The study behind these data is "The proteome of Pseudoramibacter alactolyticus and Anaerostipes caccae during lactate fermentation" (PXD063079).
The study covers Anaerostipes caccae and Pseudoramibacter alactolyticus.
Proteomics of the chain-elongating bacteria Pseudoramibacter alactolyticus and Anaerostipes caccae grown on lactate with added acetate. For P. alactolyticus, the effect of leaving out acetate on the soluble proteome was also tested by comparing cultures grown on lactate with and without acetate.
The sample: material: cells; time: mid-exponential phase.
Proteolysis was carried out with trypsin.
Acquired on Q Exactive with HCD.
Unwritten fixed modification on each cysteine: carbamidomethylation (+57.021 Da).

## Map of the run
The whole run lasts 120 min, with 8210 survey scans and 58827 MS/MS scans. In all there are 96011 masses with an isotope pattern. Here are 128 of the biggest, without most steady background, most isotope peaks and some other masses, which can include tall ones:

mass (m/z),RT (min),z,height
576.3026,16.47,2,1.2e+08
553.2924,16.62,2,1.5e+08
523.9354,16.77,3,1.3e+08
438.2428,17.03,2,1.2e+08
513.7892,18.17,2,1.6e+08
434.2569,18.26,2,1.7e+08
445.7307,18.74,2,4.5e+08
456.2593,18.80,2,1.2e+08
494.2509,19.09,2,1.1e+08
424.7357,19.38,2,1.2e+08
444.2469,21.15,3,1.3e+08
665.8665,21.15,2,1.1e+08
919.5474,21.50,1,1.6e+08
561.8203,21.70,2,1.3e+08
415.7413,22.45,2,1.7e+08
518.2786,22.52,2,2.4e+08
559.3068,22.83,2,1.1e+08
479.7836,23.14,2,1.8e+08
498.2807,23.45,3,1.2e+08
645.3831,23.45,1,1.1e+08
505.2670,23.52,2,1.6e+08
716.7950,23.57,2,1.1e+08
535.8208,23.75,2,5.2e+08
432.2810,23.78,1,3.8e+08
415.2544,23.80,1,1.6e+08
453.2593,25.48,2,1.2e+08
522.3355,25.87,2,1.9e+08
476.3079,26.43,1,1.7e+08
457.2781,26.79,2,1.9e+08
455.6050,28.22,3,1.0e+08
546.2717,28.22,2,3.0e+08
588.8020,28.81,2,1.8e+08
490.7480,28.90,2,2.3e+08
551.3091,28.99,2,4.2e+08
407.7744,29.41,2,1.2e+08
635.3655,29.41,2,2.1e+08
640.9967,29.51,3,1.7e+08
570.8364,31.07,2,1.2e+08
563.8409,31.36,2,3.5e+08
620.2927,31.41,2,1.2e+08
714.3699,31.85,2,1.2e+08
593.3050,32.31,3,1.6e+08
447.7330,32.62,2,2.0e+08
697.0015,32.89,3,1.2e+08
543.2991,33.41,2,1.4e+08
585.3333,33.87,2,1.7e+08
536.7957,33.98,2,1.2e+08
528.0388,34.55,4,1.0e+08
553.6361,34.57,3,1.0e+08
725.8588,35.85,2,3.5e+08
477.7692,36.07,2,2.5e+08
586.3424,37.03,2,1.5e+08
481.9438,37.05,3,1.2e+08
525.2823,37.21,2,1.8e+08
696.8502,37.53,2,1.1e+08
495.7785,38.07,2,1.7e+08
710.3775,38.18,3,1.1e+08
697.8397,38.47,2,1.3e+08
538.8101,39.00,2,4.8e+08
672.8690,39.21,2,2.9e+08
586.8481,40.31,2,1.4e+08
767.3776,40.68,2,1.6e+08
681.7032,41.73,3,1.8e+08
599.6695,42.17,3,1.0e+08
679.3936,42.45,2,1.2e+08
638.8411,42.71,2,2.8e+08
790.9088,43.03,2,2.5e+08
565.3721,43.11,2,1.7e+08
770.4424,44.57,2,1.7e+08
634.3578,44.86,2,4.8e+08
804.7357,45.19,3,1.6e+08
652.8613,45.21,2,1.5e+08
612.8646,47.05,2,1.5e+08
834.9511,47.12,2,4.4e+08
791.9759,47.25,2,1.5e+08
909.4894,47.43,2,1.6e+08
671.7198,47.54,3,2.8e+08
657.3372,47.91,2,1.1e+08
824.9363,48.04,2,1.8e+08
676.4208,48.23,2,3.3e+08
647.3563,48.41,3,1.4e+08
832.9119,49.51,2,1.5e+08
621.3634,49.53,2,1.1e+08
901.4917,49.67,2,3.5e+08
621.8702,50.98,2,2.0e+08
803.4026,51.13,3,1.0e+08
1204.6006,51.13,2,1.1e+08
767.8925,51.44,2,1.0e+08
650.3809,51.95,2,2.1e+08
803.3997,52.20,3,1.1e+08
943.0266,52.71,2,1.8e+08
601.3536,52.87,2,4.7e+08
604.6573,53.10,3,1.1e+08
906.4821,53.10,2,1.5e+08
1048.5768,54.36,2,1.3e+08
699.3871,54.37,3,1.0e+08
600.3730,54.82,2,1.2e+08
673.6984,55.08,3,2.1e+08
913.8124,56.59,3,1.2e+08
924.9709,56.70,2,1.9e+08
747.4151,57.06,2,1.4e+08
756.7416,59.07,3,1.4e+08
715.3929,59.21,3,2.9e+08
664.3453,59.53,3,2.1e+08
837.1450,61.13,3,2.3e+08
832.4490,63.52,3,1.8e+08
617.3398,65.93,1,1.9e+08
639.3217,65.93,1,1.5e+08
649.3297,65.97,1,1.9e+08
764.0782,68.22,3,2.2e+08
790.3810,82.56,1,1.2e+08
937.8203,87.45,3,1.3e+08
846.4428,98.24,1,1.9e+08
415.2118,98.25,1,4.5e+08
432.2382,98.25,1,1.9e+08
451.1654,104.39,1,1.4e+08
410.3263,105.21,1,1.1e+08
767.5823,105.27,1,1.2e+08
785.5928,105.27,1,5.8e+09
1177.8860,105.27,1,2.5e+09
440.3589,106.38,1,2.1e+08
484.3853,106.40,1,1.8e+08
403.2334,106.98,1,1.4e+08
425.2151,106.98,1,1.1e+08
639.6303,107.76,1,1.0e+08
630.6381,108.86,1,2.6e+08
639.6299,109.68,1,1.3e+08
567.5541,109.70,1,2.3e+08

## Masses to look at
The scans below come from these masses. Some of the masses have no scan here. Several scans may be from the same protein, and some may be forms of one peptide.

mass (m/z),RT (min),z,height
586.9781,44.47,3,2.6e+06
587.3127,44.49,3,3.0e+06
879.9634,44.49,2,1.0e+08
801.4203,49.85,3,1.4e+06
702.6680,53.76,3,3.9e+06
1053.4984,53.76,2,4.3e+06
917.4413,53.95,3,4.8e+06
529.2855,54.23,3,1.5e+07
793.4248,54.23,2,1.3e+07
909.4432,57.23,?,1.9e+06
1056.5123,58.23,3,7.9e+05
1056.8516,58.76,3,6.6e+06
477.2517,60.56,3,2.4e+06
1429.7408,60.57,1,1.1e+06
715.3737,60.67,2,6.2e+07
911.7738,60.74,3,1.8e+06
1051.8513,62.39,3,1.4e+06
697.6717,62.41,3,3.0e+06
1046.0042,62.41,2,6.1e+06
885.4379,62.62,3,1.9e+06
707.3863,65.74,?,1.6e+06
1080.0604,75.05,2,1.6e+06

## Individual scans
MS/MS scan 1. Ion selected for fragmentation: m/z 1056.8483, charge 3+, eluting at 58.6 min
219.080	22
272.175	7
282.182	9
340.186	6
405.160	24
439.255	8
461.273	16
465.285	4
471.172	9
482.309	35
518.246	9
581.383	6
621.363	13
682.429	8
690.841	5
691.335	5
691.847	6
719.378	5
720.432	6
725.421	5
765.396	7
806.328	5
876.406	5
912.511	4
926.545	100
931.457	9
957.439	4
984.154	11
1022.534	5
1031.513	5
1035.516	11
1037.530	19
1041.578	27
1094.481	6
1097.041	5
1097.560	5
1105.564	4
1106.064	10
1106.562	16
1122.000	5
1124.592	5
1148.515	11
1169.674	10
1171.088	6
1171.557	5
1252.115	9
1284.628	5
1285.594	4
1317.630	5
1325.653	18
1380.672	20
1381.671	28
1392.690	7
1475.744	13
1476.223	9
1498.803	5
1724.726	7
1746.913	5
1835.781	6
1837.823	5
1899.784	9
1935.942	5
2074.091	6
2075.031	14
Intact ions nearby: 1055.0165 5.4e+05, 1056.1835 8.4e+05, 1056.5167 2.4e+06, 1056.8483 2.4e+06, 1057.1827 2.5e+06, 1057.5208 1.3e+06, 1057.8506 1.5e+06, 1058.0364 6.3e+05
Proposed sequence: AM(+15.99)WIFYEHPETTFDDVKDPFTVPPLR via the M+1 peak 0.98
Protein: NADPH-dependent butanol dehydrogenase (adh, B0ME48, Anaerostipes caccae)
Fragment assignments: b2+ at 219.080 | b3+ at 405.160 | y4-NH3+ at 465.285 | y4+ at 482.309 | b4+ at 518.246 | y5+ at 581.383 | y6+ at 682.429 | y8+ at 926.545 | y18++ at 1037.530 | y9+ at 1041.578 | b8+ at 1094.481 | y19-NH3++ at 1097.560 | y19++ at 1106.064 | y19++ iso1 at 1106.562 | y10+ at 1169.674 | y21++ at 1252.115 | y22++ at 1325.653 | y13+ at 1498.803 | y15+ at 1746.913 | b15+ at 1899.784

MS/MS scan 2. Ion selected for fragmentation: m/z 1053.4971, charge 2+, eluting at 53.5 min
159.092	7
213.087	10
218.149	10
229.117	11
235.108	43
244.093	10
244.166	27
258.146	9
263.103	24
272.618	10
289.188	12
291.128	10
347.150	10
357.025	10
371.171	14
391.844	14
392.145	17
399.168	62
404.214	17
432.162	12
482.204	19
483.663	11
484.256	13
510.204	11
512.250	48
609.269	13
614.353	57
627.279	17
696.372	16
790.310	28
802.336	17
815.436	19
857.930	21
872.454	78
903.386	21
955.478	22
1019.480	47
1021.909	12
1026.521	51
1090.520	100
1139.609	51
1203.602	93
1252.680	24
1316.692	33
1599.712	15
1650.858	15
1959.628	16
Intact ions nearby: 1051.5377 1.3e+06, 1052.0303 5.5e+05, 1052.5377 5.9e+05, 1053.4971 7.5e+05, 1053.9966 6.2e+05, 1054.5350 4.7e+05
Proposed sequence: DFEPDWIIAM(+15.99)GGGSPIDAAK 0.99
Protein: NADPH-dependent butanol dehydrogenase (adh, B0ME48, Anaerostipes caccae)
Fragment assignments: imm(W) at 159.092 | internal-PD at 213.087 | y2+ at 218.149 | internal-ID at 229.117 | a2+ at 235.108 | b2+ at 263.103 | y3+ at 289.188 | b3+ at 392.145 | internal-PDW at 399.168 | y4+ at 404.214 | internal-PDWI at 512.250 | y6+ at 614.353 | internal-PDWIIA at 696.372 | b6+ at 790.310 | y9+ at 815.436 | y17++ at 857.930 | y10+ at 872.454 | b7+ at 903.386 | y11+ at 1019.480 | y12-CH4SO+ at 1026.521 | y12+ at 1090.520 | y13-CH4SO+ at 1139.609 | y13+ at 1203.602 | y14+ at 1316.692 | y17-CH4SO+ at 1650.858

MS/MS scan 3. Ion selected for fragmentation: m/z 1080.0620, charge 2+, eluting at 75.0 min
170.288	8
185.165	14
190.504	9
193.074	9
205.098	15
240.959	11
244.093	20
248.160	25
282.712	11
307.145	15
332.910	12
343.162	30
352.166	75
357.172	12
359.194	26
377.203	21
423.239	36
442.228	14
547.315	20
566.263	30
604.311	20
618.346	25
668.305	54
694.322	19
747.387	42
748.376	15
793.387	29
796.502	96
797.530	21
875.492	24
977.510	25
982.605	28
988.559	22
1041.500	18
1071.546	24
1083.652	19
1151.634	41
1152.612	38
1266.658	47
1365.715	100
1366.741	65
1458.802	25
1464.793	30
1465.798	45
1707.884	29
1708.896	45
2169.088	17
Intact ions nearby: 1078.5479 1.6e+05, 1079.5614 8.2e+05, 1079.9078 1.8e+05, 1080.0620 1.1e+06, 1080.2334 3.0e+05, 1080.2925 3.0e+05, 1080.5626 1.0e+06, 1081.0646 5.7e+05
Proposed sequence: FGFVDQVVDYLKEAGIETK via the M+1 peak 0.99
Protein: NADPH-dependent butanol dehydrogenase (adh, B0ME48, Anaerostipes caccae)
Fragment assignments: b2+ at 205.098 | internal-DQ at 244.093 | y2+ at 248.160 | internal-VDQ at 343.162 | b3+ at 352.166 | y3-H2O+ at 359.194 | y3+ at 377.203 | internal-VDQV at 442.228 | y5+ at 547.315 | b5+ at 566.263 | y6+ at 618.346 | b6+ at 694.322 | y7+ at 747.387 | b7+ at 793.387 | y8+ at 875.492 | y17++ at 977.510 | y9+ at 988.559 | y10+ at 1151.634 | y11+ at 1266.658 | y12+ at 1365.715 | y13+ at 1464.793 | y13+ iso1 at 1465.798 | y15+ at 1707.884 | y15+ iso1 at 1708.896

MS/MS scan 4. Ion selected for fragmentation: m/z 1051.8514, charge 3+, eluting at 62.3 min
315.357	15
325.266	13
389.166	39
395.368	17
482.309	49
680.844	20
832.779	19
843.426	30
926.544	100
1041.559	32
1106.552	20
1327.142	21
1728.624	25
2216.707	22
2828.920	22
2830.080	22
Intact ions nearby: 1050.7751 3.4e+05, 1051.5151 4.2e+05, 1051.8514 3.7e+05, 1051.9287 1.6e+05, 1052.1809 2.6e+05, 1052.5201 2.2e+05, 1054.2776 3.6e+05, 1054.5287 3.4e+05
Proposed sequence: AMWIFYEHPETTFDDVKDPFTVPPLR via the M+2 peak 0.60; other 0.40
Protein: NADPH-dependent butanol dehydrogenase (adh, B0ME48, Anaerostipes caccae), if the peptide is right
Fragment assignments: b3+ at 389.166 | y4+ at 482.309 | y8+ at 926.544 | y9+ at 1041.559

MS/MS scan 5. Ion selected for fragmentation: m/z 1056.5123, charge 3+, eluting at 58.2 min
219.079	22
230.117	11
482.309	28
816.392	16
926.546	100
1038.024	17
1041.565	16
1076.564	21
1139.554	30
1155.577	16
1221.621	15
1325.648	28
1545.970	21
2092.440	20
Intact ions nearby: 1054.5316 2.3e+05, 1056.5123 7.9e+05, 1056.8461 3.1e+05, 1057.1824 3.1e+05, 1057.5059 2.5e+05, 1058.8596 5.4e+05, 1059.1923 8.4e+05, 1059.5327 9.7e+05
Proposed sequence: AM(+15.99)WIFYEHPETTFDDVKDPFTVPPLR 0.60; other 0.40
Protein: NADPH-dependent butanol dehydrogenase (adh, B0ME48, Anaerostipes caccae), if the peptide is right
Fragment assignments: b2+ at 219.079 | y4+ at 482.309 | y8+ at 926.546 | y9+ at 1041.565 | y22++ at 1325.648

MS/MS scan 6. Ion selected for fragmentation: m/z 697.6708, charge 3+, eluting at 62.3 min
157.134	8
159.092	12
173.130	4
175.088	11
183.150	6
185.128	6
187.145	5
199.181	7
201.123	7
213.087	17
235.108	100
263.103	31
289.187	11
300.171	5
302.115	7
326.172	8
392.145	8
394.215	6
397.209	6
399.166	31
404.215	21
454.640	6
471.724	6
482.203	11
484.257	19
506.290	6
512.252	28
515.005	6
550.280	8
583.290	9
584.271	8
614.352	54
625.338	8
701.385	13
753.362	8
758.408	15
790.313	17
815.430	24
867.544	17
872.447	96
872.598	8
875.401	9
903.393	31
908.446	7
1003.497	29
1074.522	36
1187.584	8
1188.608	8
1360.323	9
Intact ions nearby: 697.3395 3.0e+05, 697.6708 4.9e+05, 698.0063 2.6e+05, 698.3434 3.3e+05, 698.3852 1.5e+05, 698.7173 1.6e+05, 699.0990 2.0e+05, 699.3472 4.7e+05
Proposed sequence: DFEPDWIIAMGGGSPIDAAK via the M+1 peak 0.99
Protein: NADPH-dependent butanol dehydrogenase (adh, B0ME48, Anaerostipes caccae)
Fragment assignments: internal-IA-CO at 157.134 | imm(W) at 159.092 | internal-IA at 185.128 | y2-NH3+ at 201.123 | internal-PD at 213.087 | a2+ at 235.108 | b2+ at 263.103 | y3+ at 289.187 | internal-WI at 300.171 | internal-DW at 302.115 | internal-PID at 326.172 | b3+ at 392.145 | internal-PIDA at 397.209 | internal-PDW at 399.166 | y4+ at 404.215 | internal-PDWI at 512.252 | y6+ at 614.352 | internal-PDWII at 625.338 | y7+ at 701.385 | y8+ at 758.408 | b6+ at 790.313 | y9+ at 815.430 | y10+ at 872.447 | a7+ at 875.401 | b7+ at 903.393 | y11+ at 1003.497 | y12+ at 1074.522

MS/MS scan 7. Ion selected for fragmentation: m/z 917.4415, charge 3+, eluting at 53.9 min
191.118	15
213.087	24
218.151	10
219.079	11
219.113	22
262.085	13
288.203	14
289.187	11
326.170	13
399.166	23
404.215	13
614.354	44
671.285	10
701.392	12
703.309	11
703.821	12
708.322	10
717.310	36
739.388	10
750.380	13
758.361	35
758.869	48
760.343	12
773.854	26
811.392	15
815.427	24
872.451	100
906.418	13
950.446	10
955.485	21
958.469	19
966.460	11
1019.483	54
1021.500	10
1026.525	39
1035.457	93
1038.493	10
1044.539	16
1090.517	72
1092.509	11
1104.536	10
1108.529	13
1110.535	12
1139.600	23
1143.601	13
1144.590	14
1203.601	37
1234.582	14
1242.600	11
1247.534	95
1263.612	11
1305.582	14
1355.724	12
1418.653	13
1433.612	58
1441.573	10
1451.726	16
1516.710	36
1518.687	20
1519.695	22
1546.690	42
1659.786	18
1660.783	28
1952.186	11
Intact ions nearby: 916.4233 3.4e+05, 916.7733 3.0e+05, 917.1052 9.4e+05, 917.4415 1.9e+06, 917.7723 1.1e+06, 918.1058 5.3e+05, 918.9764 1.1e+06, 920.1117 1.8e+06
Proposed sequence: GAEVMRDFEPDWIIAM(+15.99)GGGSPIDAAK via the M+1 peak 0.99
Protein: NADPH-dependent butanol dehydrogenase (adh, B0ME48, Anaerostipes caccae)
Fragment assignments: internal-PD at 213.087 | y2+ at 218.151 | internal-AM(+15.99) at 219.079 | internal-M(+15.99)GG at 262.085 | y3+ at 289.187 | internal-PID at 326.170 | internal-PDW at 399.166 | y4+ at 404.215 | y6+ at 614.354 | y7+ at 701.392 | b12++ at 717.310 | b13++ at 773.854 | y9+ at 815.427 | y10+ at 872.451 | b8+ at 906.418 | y11-CH4SO+ at 955.485 | y11+ at 1019.483 | y12-CH4SO+ at 1026.525 | b9+ at 1035.457 | y12+ at 1090.517 | y13-CH4SO+ at 1139.600 | y13+ at 1203.601 | b11+ at 1247.534 | b12+ at 1433.612 | b13+ at 1546.690 | b14+ at 1659.786 | b14+ iso1 at 1660.783

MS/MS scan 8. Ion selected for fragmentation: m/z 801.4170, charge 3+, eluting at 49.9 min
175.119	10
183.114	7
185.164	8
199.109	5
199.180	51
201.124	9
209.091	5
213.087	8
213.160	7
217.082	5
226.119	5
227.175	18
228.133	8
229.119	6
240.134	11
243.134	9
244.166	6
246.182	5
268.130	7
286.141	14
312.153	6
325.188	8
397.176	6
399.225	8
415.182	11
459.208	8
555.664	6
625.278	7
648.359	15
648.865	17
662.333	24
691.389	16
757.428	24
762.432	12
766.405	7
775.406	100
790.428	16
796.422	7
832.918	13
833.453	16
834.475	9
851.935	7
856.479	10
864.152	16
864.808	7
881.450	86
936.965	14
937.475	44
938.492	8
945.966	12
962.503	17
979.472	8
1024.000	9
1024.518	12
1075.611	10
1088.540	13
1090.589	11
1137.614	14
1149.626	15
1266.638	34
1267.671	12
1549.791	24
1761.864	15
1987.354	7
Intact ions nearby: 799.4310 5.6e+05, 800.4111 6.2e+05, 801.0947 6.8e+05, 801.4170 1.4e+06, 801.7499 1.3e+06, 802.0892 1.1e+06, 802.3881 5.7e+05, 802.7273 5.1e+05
Proposed sequence: LIEGVEPDPSVETVFKGAEVMR 0.99
Protein: NADPH-dependent butanol dehydrogenase (adh, B0ME48, Anaerostipes caccae)
Fragment assignments: y1+ at 175.119 | internal-TV-H2O at 183.114 | a2+ at 199.180 | internal-TV at 201.124 | internal-PD at 213.087 | b2+ at 227.175 | internal-VE at 229.119 | internal-IE at 243.134 | internal-EGV-H2O at 268.130 | internal-EGV at 286.141 | internal-IEGV at 399.225 | internal-EGVE at 415.182 | internal-PDPSVE at 625.278 | y6+ at 662.333 | y14-H2O++ at 766.405 | y14++ at 775.406 | y7+ at 790.428 | y15++ at 832.918 | y16++ at 881.450 | y17-H2O++ at 936.965 | y8+ at 937.475 | y17++ at 945.966 | y19++ at 1024.000 | y20++ at 1088.540 | y10+ at 1137.614 | y11+ at 1266.638 | y14+ at 1549.791 | y16+ at 1761.864

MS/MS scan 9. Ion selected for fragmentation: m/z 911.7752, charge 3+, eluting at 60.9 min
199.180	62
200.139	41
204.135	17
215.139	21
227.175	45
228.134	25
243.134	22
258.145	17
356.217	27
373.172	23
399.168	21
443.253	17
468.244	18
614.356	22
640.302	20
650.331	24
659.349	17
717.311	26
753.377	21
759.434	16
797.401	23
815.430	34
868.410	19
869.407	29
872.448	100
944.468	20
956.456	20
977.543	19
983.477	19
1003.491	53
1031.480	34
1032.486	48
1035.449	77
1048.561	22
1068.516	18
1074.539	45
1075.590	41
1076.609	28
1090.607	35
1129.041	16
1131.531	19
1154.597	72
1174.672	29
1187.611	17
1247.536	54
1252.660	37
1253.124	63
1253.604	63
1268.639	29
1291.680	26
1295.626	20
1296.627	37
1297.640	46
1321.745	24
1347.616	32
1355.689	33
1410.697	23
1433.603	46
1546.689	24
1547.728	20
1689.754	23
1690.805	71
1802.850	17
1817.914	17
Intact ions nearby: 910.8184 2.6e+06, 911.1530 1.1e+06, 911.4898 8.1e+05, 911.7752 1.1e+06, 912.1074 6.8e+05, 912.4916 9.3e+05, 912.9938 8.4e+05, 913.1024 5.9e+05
Against scan 2, the neutral mass is about 627.32 Da heavier. Shared peaks include that scan's y6+, y9+ and y10+.
Proposed sequence: GAEVMRDFEPDWIIAMGGGSPIDAAK 0.85; other 0.15
Protein: NADPH-dependent butanol dehydrogenase (adh, B0ME48, Anaerostipes caccae)
Fragment assignments: y2-H2O+ at 200.139 | internal-PDW at 399.168 | internal-PIDAA at 468.244 | y6+ at 614.356 | b12++ at 717.311 | y9-H2O+ at 797.401 | y9+ at 815.430 | y10+ at 872.448 | y11+ at 1003.491 | b9+ at 1035.449 | y12+ at 1074.539 | y13+ at 1187.611 | b11+ at 1247.536 | b12+ at 1433.603 | b13+ at 1546.689
Further peaks fit a co-eluting peptide: EILLSNPLFFGATM(+15.99)VR, charge 2, m/z 912.49; its peaks: b2+ at 243.134 | b3+ at 356.217 | y6+ at 650.331 | y8+ at 944.468 | y10+ at 1154.597 | y11+ at 1268.639

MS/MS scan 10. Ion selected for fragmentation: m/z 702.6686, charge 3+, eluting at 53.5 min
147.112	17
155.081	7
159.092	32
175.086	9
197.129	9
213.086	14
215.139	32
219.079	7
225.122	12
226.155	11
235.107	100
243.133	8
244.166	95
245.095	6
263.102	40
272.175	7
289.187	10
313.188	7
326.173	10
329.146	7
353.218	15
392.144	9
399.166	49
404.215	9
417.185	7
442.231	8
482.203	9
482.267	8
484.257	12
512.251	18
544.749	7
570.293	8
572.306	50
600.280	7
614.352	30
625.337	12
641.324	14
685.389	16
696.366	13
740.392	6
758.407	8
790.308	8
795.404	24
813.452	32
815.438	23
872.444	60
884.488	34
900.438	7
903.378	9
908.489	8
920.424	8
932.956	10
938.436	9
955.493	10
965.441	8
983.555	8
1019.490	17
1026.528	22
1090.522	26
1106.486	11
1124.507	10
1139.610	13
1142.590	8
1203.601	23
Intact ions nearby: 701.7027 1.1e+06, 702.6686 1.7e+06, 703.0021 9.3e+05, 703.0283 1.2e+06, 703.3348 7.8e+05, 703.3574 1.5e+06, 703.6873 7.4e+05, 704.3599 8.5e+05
Same neutral mass as scan 2, at another charge and at about the same time. Shared peaks include scan 2's y3+, y4+, y6+, y9+, y10+, y11+, y12+ and y13+.
Proposed sequence: DFEPDWIIAM(+15.99)GGGSPIDAAK 0.99
Protein: NADPH-dependent butanol dehydrogenase (adh, B0ME48, Anaerostipes caccae)
Fragment assignments: y1+ at 147.112 | imm(W) at 159.092 | a2+ at 235.107 | b2-H2O+ at 245.095 | b2+ at 263.102 | y3+ at 289.187 | internal-PID at 326.173 | b3+ at 392.144 | internal-PDW at 399.166 | y4+ at 404.215 | internal-PDWI at 512.251 | y6+ at 614.352 | internal-PDWII at 625.337 | y8-H2O+ at 740.392 | y8+ at 758.407 | b6+ at 790.308 | y9+ at 815.438 | y10+ at 872.444 | b7+ at 903.378 | y11+ at 1019.490 | y12-CH4SO+ at 1026.528 | y12+ at 1090.522 | y13-CH4SO+ at 1139.610 | y13+ at 1203.601

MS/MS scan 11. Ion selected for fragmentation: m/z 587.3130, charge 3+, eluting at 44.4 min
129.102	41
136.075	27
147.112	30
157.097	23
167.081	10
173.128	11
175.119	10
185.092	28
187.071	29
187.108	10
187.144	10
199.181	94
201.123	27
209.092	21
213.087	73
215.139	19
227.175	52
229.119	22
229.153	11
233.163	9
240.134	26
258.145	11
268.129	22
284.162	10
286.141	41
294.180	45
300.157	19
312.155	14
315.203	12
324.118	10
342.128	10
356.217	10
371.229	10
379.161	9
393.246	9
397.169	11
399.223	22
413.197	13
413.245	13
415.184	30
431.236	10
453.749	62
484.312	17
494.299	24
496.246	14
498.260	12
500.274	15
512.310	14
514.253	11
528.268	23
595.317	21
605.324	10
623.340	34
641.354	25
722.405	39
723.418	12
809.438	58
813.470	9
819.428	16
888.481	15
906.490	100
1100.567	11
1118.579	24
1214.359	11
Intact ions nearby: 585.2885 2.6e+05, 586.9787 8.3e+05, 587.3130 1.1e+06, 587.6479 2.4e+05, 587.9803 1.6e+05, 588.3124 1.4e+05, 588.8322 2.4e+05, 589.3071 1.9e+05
Proposed sequence: LIEGVEPDPSVETVFK via the M+1 peak 0.99
Protein: NADPH-dependent butanol dehydrogenase (adh, B0ME48, Anaerostipes caccae)
Fragment assignments: y1-H2O+ at 129.102 | y1+ at 147.112 | internal-GV at 157.097 | internal-PS-H2O at 167.081 | internal-TV-CO at 173.128 | internal-PS at 185.092 | internal-EG at 187.071 | internal-SV at 187.108 | a2+ at 199.181 | internal-TV at 201.123 | internal-PD at 213.087 | b2+ at 227.175 | internal-VE at 229.119 | internal-EGV-H2O at 268.129 | internal-PSV at 284.162 | internal-EGV at 286.141 | y2+ at 294.180 | internal-IEG at 300.157 | internal-EPD-H2O at 324.118 | internal-EPD at 342.128 | b3+ at 356.217 | y3+ at 393.246 | internal-PDPS at 397.169 | internal-IEGV at 399.223 | internal-EGVE at 415.184 | y8++ at 453.749 | a5+ at 484.312 | y4+ at 494.299 | b5+ at 512.310 | internal-PSVET at 514.253 | y5-H2O+ at 605.324 | y5+ at 623.340 | b6+ at 641.354 | y6+ at 722.405 | y7+ at 809.438 | y8-H2O+ at 888.481 | y8+ at 906.490 | y10-H2O+ at 1100.567 | y10+ at 1118.579

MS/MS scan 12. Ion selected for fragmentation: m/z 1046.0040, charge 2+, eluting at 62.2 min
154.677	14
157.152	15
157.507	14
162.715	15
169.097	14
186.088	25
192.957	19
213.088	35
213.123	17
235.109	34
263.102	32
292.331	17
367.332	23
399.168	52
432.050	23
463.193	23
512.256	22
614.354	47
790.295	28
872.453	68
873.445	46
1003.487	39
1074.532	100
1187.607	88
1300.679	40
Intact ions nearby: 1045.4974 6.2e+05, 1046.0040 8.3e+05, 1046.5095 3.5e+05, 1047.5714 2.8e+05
Proposed sequence: DFEPDWIIAMGGGSPIDAAK via the M+1 peak 0.90
Protein: NADPH-dependent butanol dehydrogenase (adh, B0ME48, Anaerostipes caccae)
Fragment assignments: internal-PD at 213.088 | a2+ at 235.109 | b2+ at 263.102 | internal-PDW at 399.168 | y6+ at 614.354 | b6+ at 790.295 | y10+ at 872.453 | y11+ at 1003.487 | y12+ at 1074.532 | y13+ at 1187.607 | y14+ at 1300.679

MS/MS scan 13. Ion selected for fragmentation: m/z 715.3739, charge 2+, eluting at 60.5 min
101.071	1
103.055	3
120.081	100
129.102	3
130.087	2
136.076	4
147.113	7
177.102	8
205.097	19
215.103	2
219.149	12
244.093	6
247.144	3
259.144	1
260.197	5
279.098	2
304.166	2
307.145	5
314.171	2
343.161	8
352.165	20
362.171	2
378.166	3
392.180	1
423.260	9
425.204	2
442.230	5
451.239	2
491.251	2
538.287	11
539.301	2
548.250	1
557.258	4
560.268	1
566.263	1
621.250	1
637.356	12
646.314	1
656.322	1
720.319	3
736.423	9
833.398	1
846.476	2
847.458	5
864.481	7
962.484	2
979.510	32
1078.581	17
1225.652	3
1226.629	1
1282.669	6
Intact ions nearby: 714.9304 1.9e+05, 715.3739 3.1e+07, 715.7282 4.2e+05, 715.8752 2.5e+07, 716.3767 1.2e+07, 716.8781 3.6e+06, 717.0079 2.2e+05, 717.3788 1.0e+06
Proposed sequence: FGFVDQVVDYLK 0.99
Protein: NADPH-dependent butanol dehydrogenase (adh, B0ME48, Anaerostipes caccae)
Fragment assignments: imm(Q) at 101.071 | imm(F) at 120.081 | y1-H2O+ at 129.102 | y1-NH3+ at 130.087 | imm(Y) at 136.076 | y1+ at 147.113 | a2+ at 177.102 | b2+ at 205.097 | internal-VD at 215.103 | internal-FV-CO at 219.149 | internal-DQ at 244.093 | internal-FV at 247.144 | y2+ at 260.197 | internal-DY at 279.098 | internal-GFV at 304.166 | internal-VVD at 314.171 | internal-VDQ at 343.161 | b3+ at 352.165 | internal-FVD at 362.171 | internal-VDY at 378.166 | internal-DYL at 392.180 | y3+ at 423.260 | internal-VDQV at 442.230 | b4+ at 451.239 | internal-VDYL at 491.251 | y4+ at 538.287 | b5-H2O+ at 548.250 | b5+ at 566.263 | y5+ at 637.356 | y6+ at 736.423 | y7-H2O+ at 846.476 | y7-NH3+ at 847.458 | y7+ at 864.481 | y8-NH3+ at 962.484 | y8+ at 979.510 | y9+ at 1078.581 | y10+ at 1225.652 | y11+ at 1282.669

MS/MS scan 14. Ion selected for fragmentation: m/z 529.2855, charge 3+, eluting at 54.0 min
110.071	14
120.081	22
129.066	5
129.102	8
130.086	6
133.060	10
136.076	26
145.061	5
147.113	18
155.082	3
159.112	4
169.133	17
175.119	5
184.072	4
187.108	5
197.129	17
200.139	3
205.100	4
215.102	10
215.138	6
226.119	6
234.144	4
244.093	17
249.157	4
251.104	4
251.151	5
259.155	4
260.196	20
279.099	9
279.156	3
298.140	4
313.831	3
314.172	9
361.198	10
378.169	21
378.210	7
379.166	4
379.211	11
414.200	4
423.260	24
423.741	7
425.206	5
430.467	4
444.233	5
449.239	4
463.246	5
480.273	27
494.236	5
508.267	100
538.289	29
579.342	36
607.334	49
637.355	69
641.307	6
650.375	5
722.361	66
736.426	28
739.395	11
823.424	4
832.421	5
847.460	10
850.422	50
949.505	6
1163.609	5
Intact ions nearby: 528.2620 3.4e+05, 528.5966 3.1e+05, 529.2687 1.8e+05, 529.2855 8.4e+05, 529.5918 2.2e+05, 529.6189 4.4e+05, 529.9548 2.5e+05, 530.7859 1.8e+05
Against scan 13, this peptide measures about 156.10 Da heavier. Shared peaks include that scan's y1+, y2+, y3+, y4+, y5+ and y6+. Shifted by that mass: that scan's b2+ to 361.198 (b3+ here), b3+ to 508.267 (b4+ here), b4+ to 607.334 (b5+ here), b5+ to 722.361 (b6+ here).
Proposed sequence: RFGFVDQVVDYLK 0.99
Protein: NADPH-dependent butanol dehydrogenase (adh, B0ME48, Anaerostipes caccae)
Fragment assignments: imm(F) at 120.081 | y1-H2O+ at 129.102 | y1-NH3+ at 130.086 | imm(Y) at 136.076 | y1+ at 147.113 | internal-VD-CO at 187.108 | internal-VD at 215.102 | internal-DQ at 244.093 | internal-DY-CO at 251.104 | y2+ at 260.196 | internal-DY at 279.099 | internal-VVD at 314.172 | b3+ at 361.198 | internal-VDY at 378.169 | y3+ at 423.260 | y7-H2O++ at 423.741 | a4+ at 480.273 | b4+ at 508.267 | y4+ at 538.289 | a5+ at 579.342 | b5+ at 607.334 | y5+ at 637.355 | b6+ at 722.361 | y6+ at 736.426 | y7-NH3+ at 847.460 | b7+ at 850.422

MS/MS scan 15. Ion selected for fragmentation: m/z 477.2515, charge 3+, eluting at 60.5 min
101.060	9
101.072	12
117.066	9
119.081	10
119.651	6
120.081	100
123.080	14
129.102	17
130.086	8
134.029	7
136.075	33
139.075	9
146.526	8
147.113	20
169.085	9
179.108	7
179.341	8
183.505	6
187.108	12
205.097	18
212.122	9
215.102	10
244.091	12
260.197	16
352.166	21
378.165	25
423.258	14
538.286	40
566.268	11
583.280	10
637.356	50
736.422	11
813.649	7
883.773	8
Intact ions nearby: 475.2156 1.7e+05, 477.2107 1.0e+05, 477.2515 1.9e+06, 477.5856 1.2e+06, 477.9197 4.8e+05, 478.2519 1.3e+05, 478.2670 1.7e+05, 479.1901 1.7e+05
The same neutral mass as scan 13, in a different charge state and at about the same time. The peaks in common include scan 13's b2+, b3+, y1+, y2+, y3+, y4+, y5+ and y6+.
Proposed sequence: FGFVDQVVDYLK 0.99
Protein: NADPH-dependent butanol dehydrogenase (adh, B0ME48, Anaerostipes caccae)
Fragment assignments: imm(Q) at 101.072 | imm(F) at 120.081 | y1-H2O+ at 129.102 | y1-NH3+ at 130.086 | imm(Y) at 136.075 | y1+ at 147.113 | internal-VD-CO at 187.108 | b2+ at 205.097 | internal-VD at 215.102 | internal-DQ at 244.091 | y2+ at 260.197 | b3+ at 352.166 | internal-VDY at 378.165 | y3+ at 423.258 | y4+ at 538.286 | y5+ at 637.356 | y6+ at 736.422

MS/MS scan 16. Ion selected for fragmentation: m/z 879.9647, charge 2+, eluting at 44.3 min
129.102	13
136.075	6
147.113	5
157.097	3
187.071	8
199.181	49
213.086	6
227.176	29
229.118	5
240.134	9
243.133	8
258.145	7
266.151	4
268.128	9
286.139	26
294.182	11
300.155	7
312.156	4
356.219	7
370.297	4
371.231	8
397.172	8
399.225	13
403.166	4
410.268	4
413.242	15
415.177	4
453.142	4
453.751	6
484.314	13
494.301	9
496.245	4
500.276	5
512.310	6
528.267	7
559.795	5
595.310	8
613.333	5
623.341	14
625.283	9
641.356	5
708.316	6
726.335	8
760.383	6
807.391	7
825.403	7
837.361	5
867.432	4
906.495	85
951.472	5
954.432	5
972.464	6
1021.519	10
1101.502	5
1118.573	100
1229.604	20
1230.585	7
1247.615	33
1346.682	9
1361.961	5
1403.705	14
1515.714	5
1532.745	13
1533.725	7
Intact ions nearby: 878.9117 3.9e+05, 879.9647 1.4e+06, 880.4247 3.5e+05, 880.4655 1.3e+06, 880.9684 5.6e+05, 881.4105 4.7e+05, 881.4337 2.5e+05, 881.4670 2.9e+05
Against scan 8, this peptide measures about 643.31 Da lighter. Shared peaks include that scan's b2+. Shifted by that mass, divided by the ion's charge: scan 8's y7+ to 147.113 (y1+ here), y10+ to 494.301 (y4+ here), y14+ to 906.495 (y8+ here), y14++ to 453.751 (y8++ here), y16+ to 1118.573 (y10+ here).
Proposed sequence: LIEGVEPDPSVETVFK 0.99
Protein: NADPH-dependent butanol dehydrogenase (adh, B0ME48, Anaerostipes caccae)
Fragment assignments: y1-H2O+ at 129.102 | y1+ at 147.113 | internal-GV at 157.097 | internal-EG at 187.071 | a2+ at 199.181 | internal-PD at 213.086 | b2+ at 227.176 | internal-VE at 229.118 | internal-IE at 243.133 | internal-EGV-H2O at 268.128 | internal-EGV at 286.139 | y2+ at 294.182 | internal-IEG at 300.155 | b3+ at 356.219 | internal-PDPS at 397.172 | internal-IEGV at 399.225 | b4+ at 413.242 | y8++ at 453.751 | a5+ at 484.314 | y4+ at 494.301 | internal-PDPSV at 496.245 | b5+ at 512.310 | y10++ at 559.795 | y5+ at 623.341 | internal-PDPSVE at 625.283 | b6+ at 641.356 | y8+ at 906.495 | y9+ at 1021.519 | y10+ at 1118.573 | y11-H2O+ at 1229.604 | y11-NH3+ at 1230.585 | y11+ at 1247.615 | y12+ at 1346.682 | y13+ at 1403.705 | y14-NH3+ at 1515.714 | y14+ at 1532.745

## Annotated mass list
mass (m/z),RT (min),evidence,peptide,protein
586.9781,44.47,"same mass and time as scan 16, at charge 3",LIEGVEPDPSVETVFK,adh
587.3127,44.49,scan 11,LIEGVEPDPSVETVFK via the M+1 peak,adh
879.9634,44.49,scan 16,LIEGVEPDPSVETVFK,adh
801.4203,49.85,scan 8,LIEGVEPDPSVETVFKGAEVMR,adh
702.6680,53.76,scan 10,DFEPDWIIAM(+15.99)GGGSPIDAAK,adh
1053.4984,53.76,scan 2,DFEPDWIIAM(+15.99)GGGSPIDAAK,adh
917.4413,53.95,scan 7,GAEVMRDFEPDWIIAM(+15.99)GGGSPIDAAK via the M+1 peak,adh
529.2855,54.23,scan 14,RFGFVDQVVDYLK,adh
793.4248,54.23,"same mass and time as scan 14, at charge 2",RFGFVDQVVDYLK,adh
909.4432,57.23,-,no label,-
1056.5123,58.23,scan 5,AM(+15.99)WIFYEHPETTFDDVKDPFTVPPLR (uncertain),"adh, if the peptide is right"
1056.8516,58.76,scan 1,AM(+15.99)WIFYEHPETTFDDVKDPFTVPPLR via the M+1 peak,adh
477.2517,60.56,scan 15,FGFVDQVVDYLK,adh
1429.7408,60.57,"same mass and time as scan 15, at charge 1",FGFVDQVVDYLK,adh
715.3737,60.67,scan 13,FGFVDQVVDYLK,adh
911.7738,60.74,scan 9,GAEVMRDFEPDWIIAMGGGSPIDAAK,adh
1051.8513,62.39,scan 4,AMWIFYEHPETTFDDVKDPFTVPPLR via the M+2 peak (uncertain),"adh, if the peptide is right"
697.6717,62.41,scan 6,DFEPDWIIAMGGGSPIDAAK via the M+1 peak,adh
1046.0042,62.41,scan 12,DFEPDWIIAMGGGSPIDAAK via the M+1 peak,adh
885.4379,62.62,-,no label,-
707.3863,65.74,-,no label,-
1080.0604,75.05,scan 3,FGFVDQVVDYLKEAGIETK via the M+1 peak,adh

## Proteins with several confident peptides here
- Scans 1, 2, 3, 6, 7, 8, 9, 10, 11, 12, 13, 14, 15 and 16: 8 peptides of NADPH-dependent butanol dehydrogenase (adh, B0ME48, Anaerostipes caccae). These scans cover residues 39-126 of its 391 residues. Scans 4 and 5 may belong here too.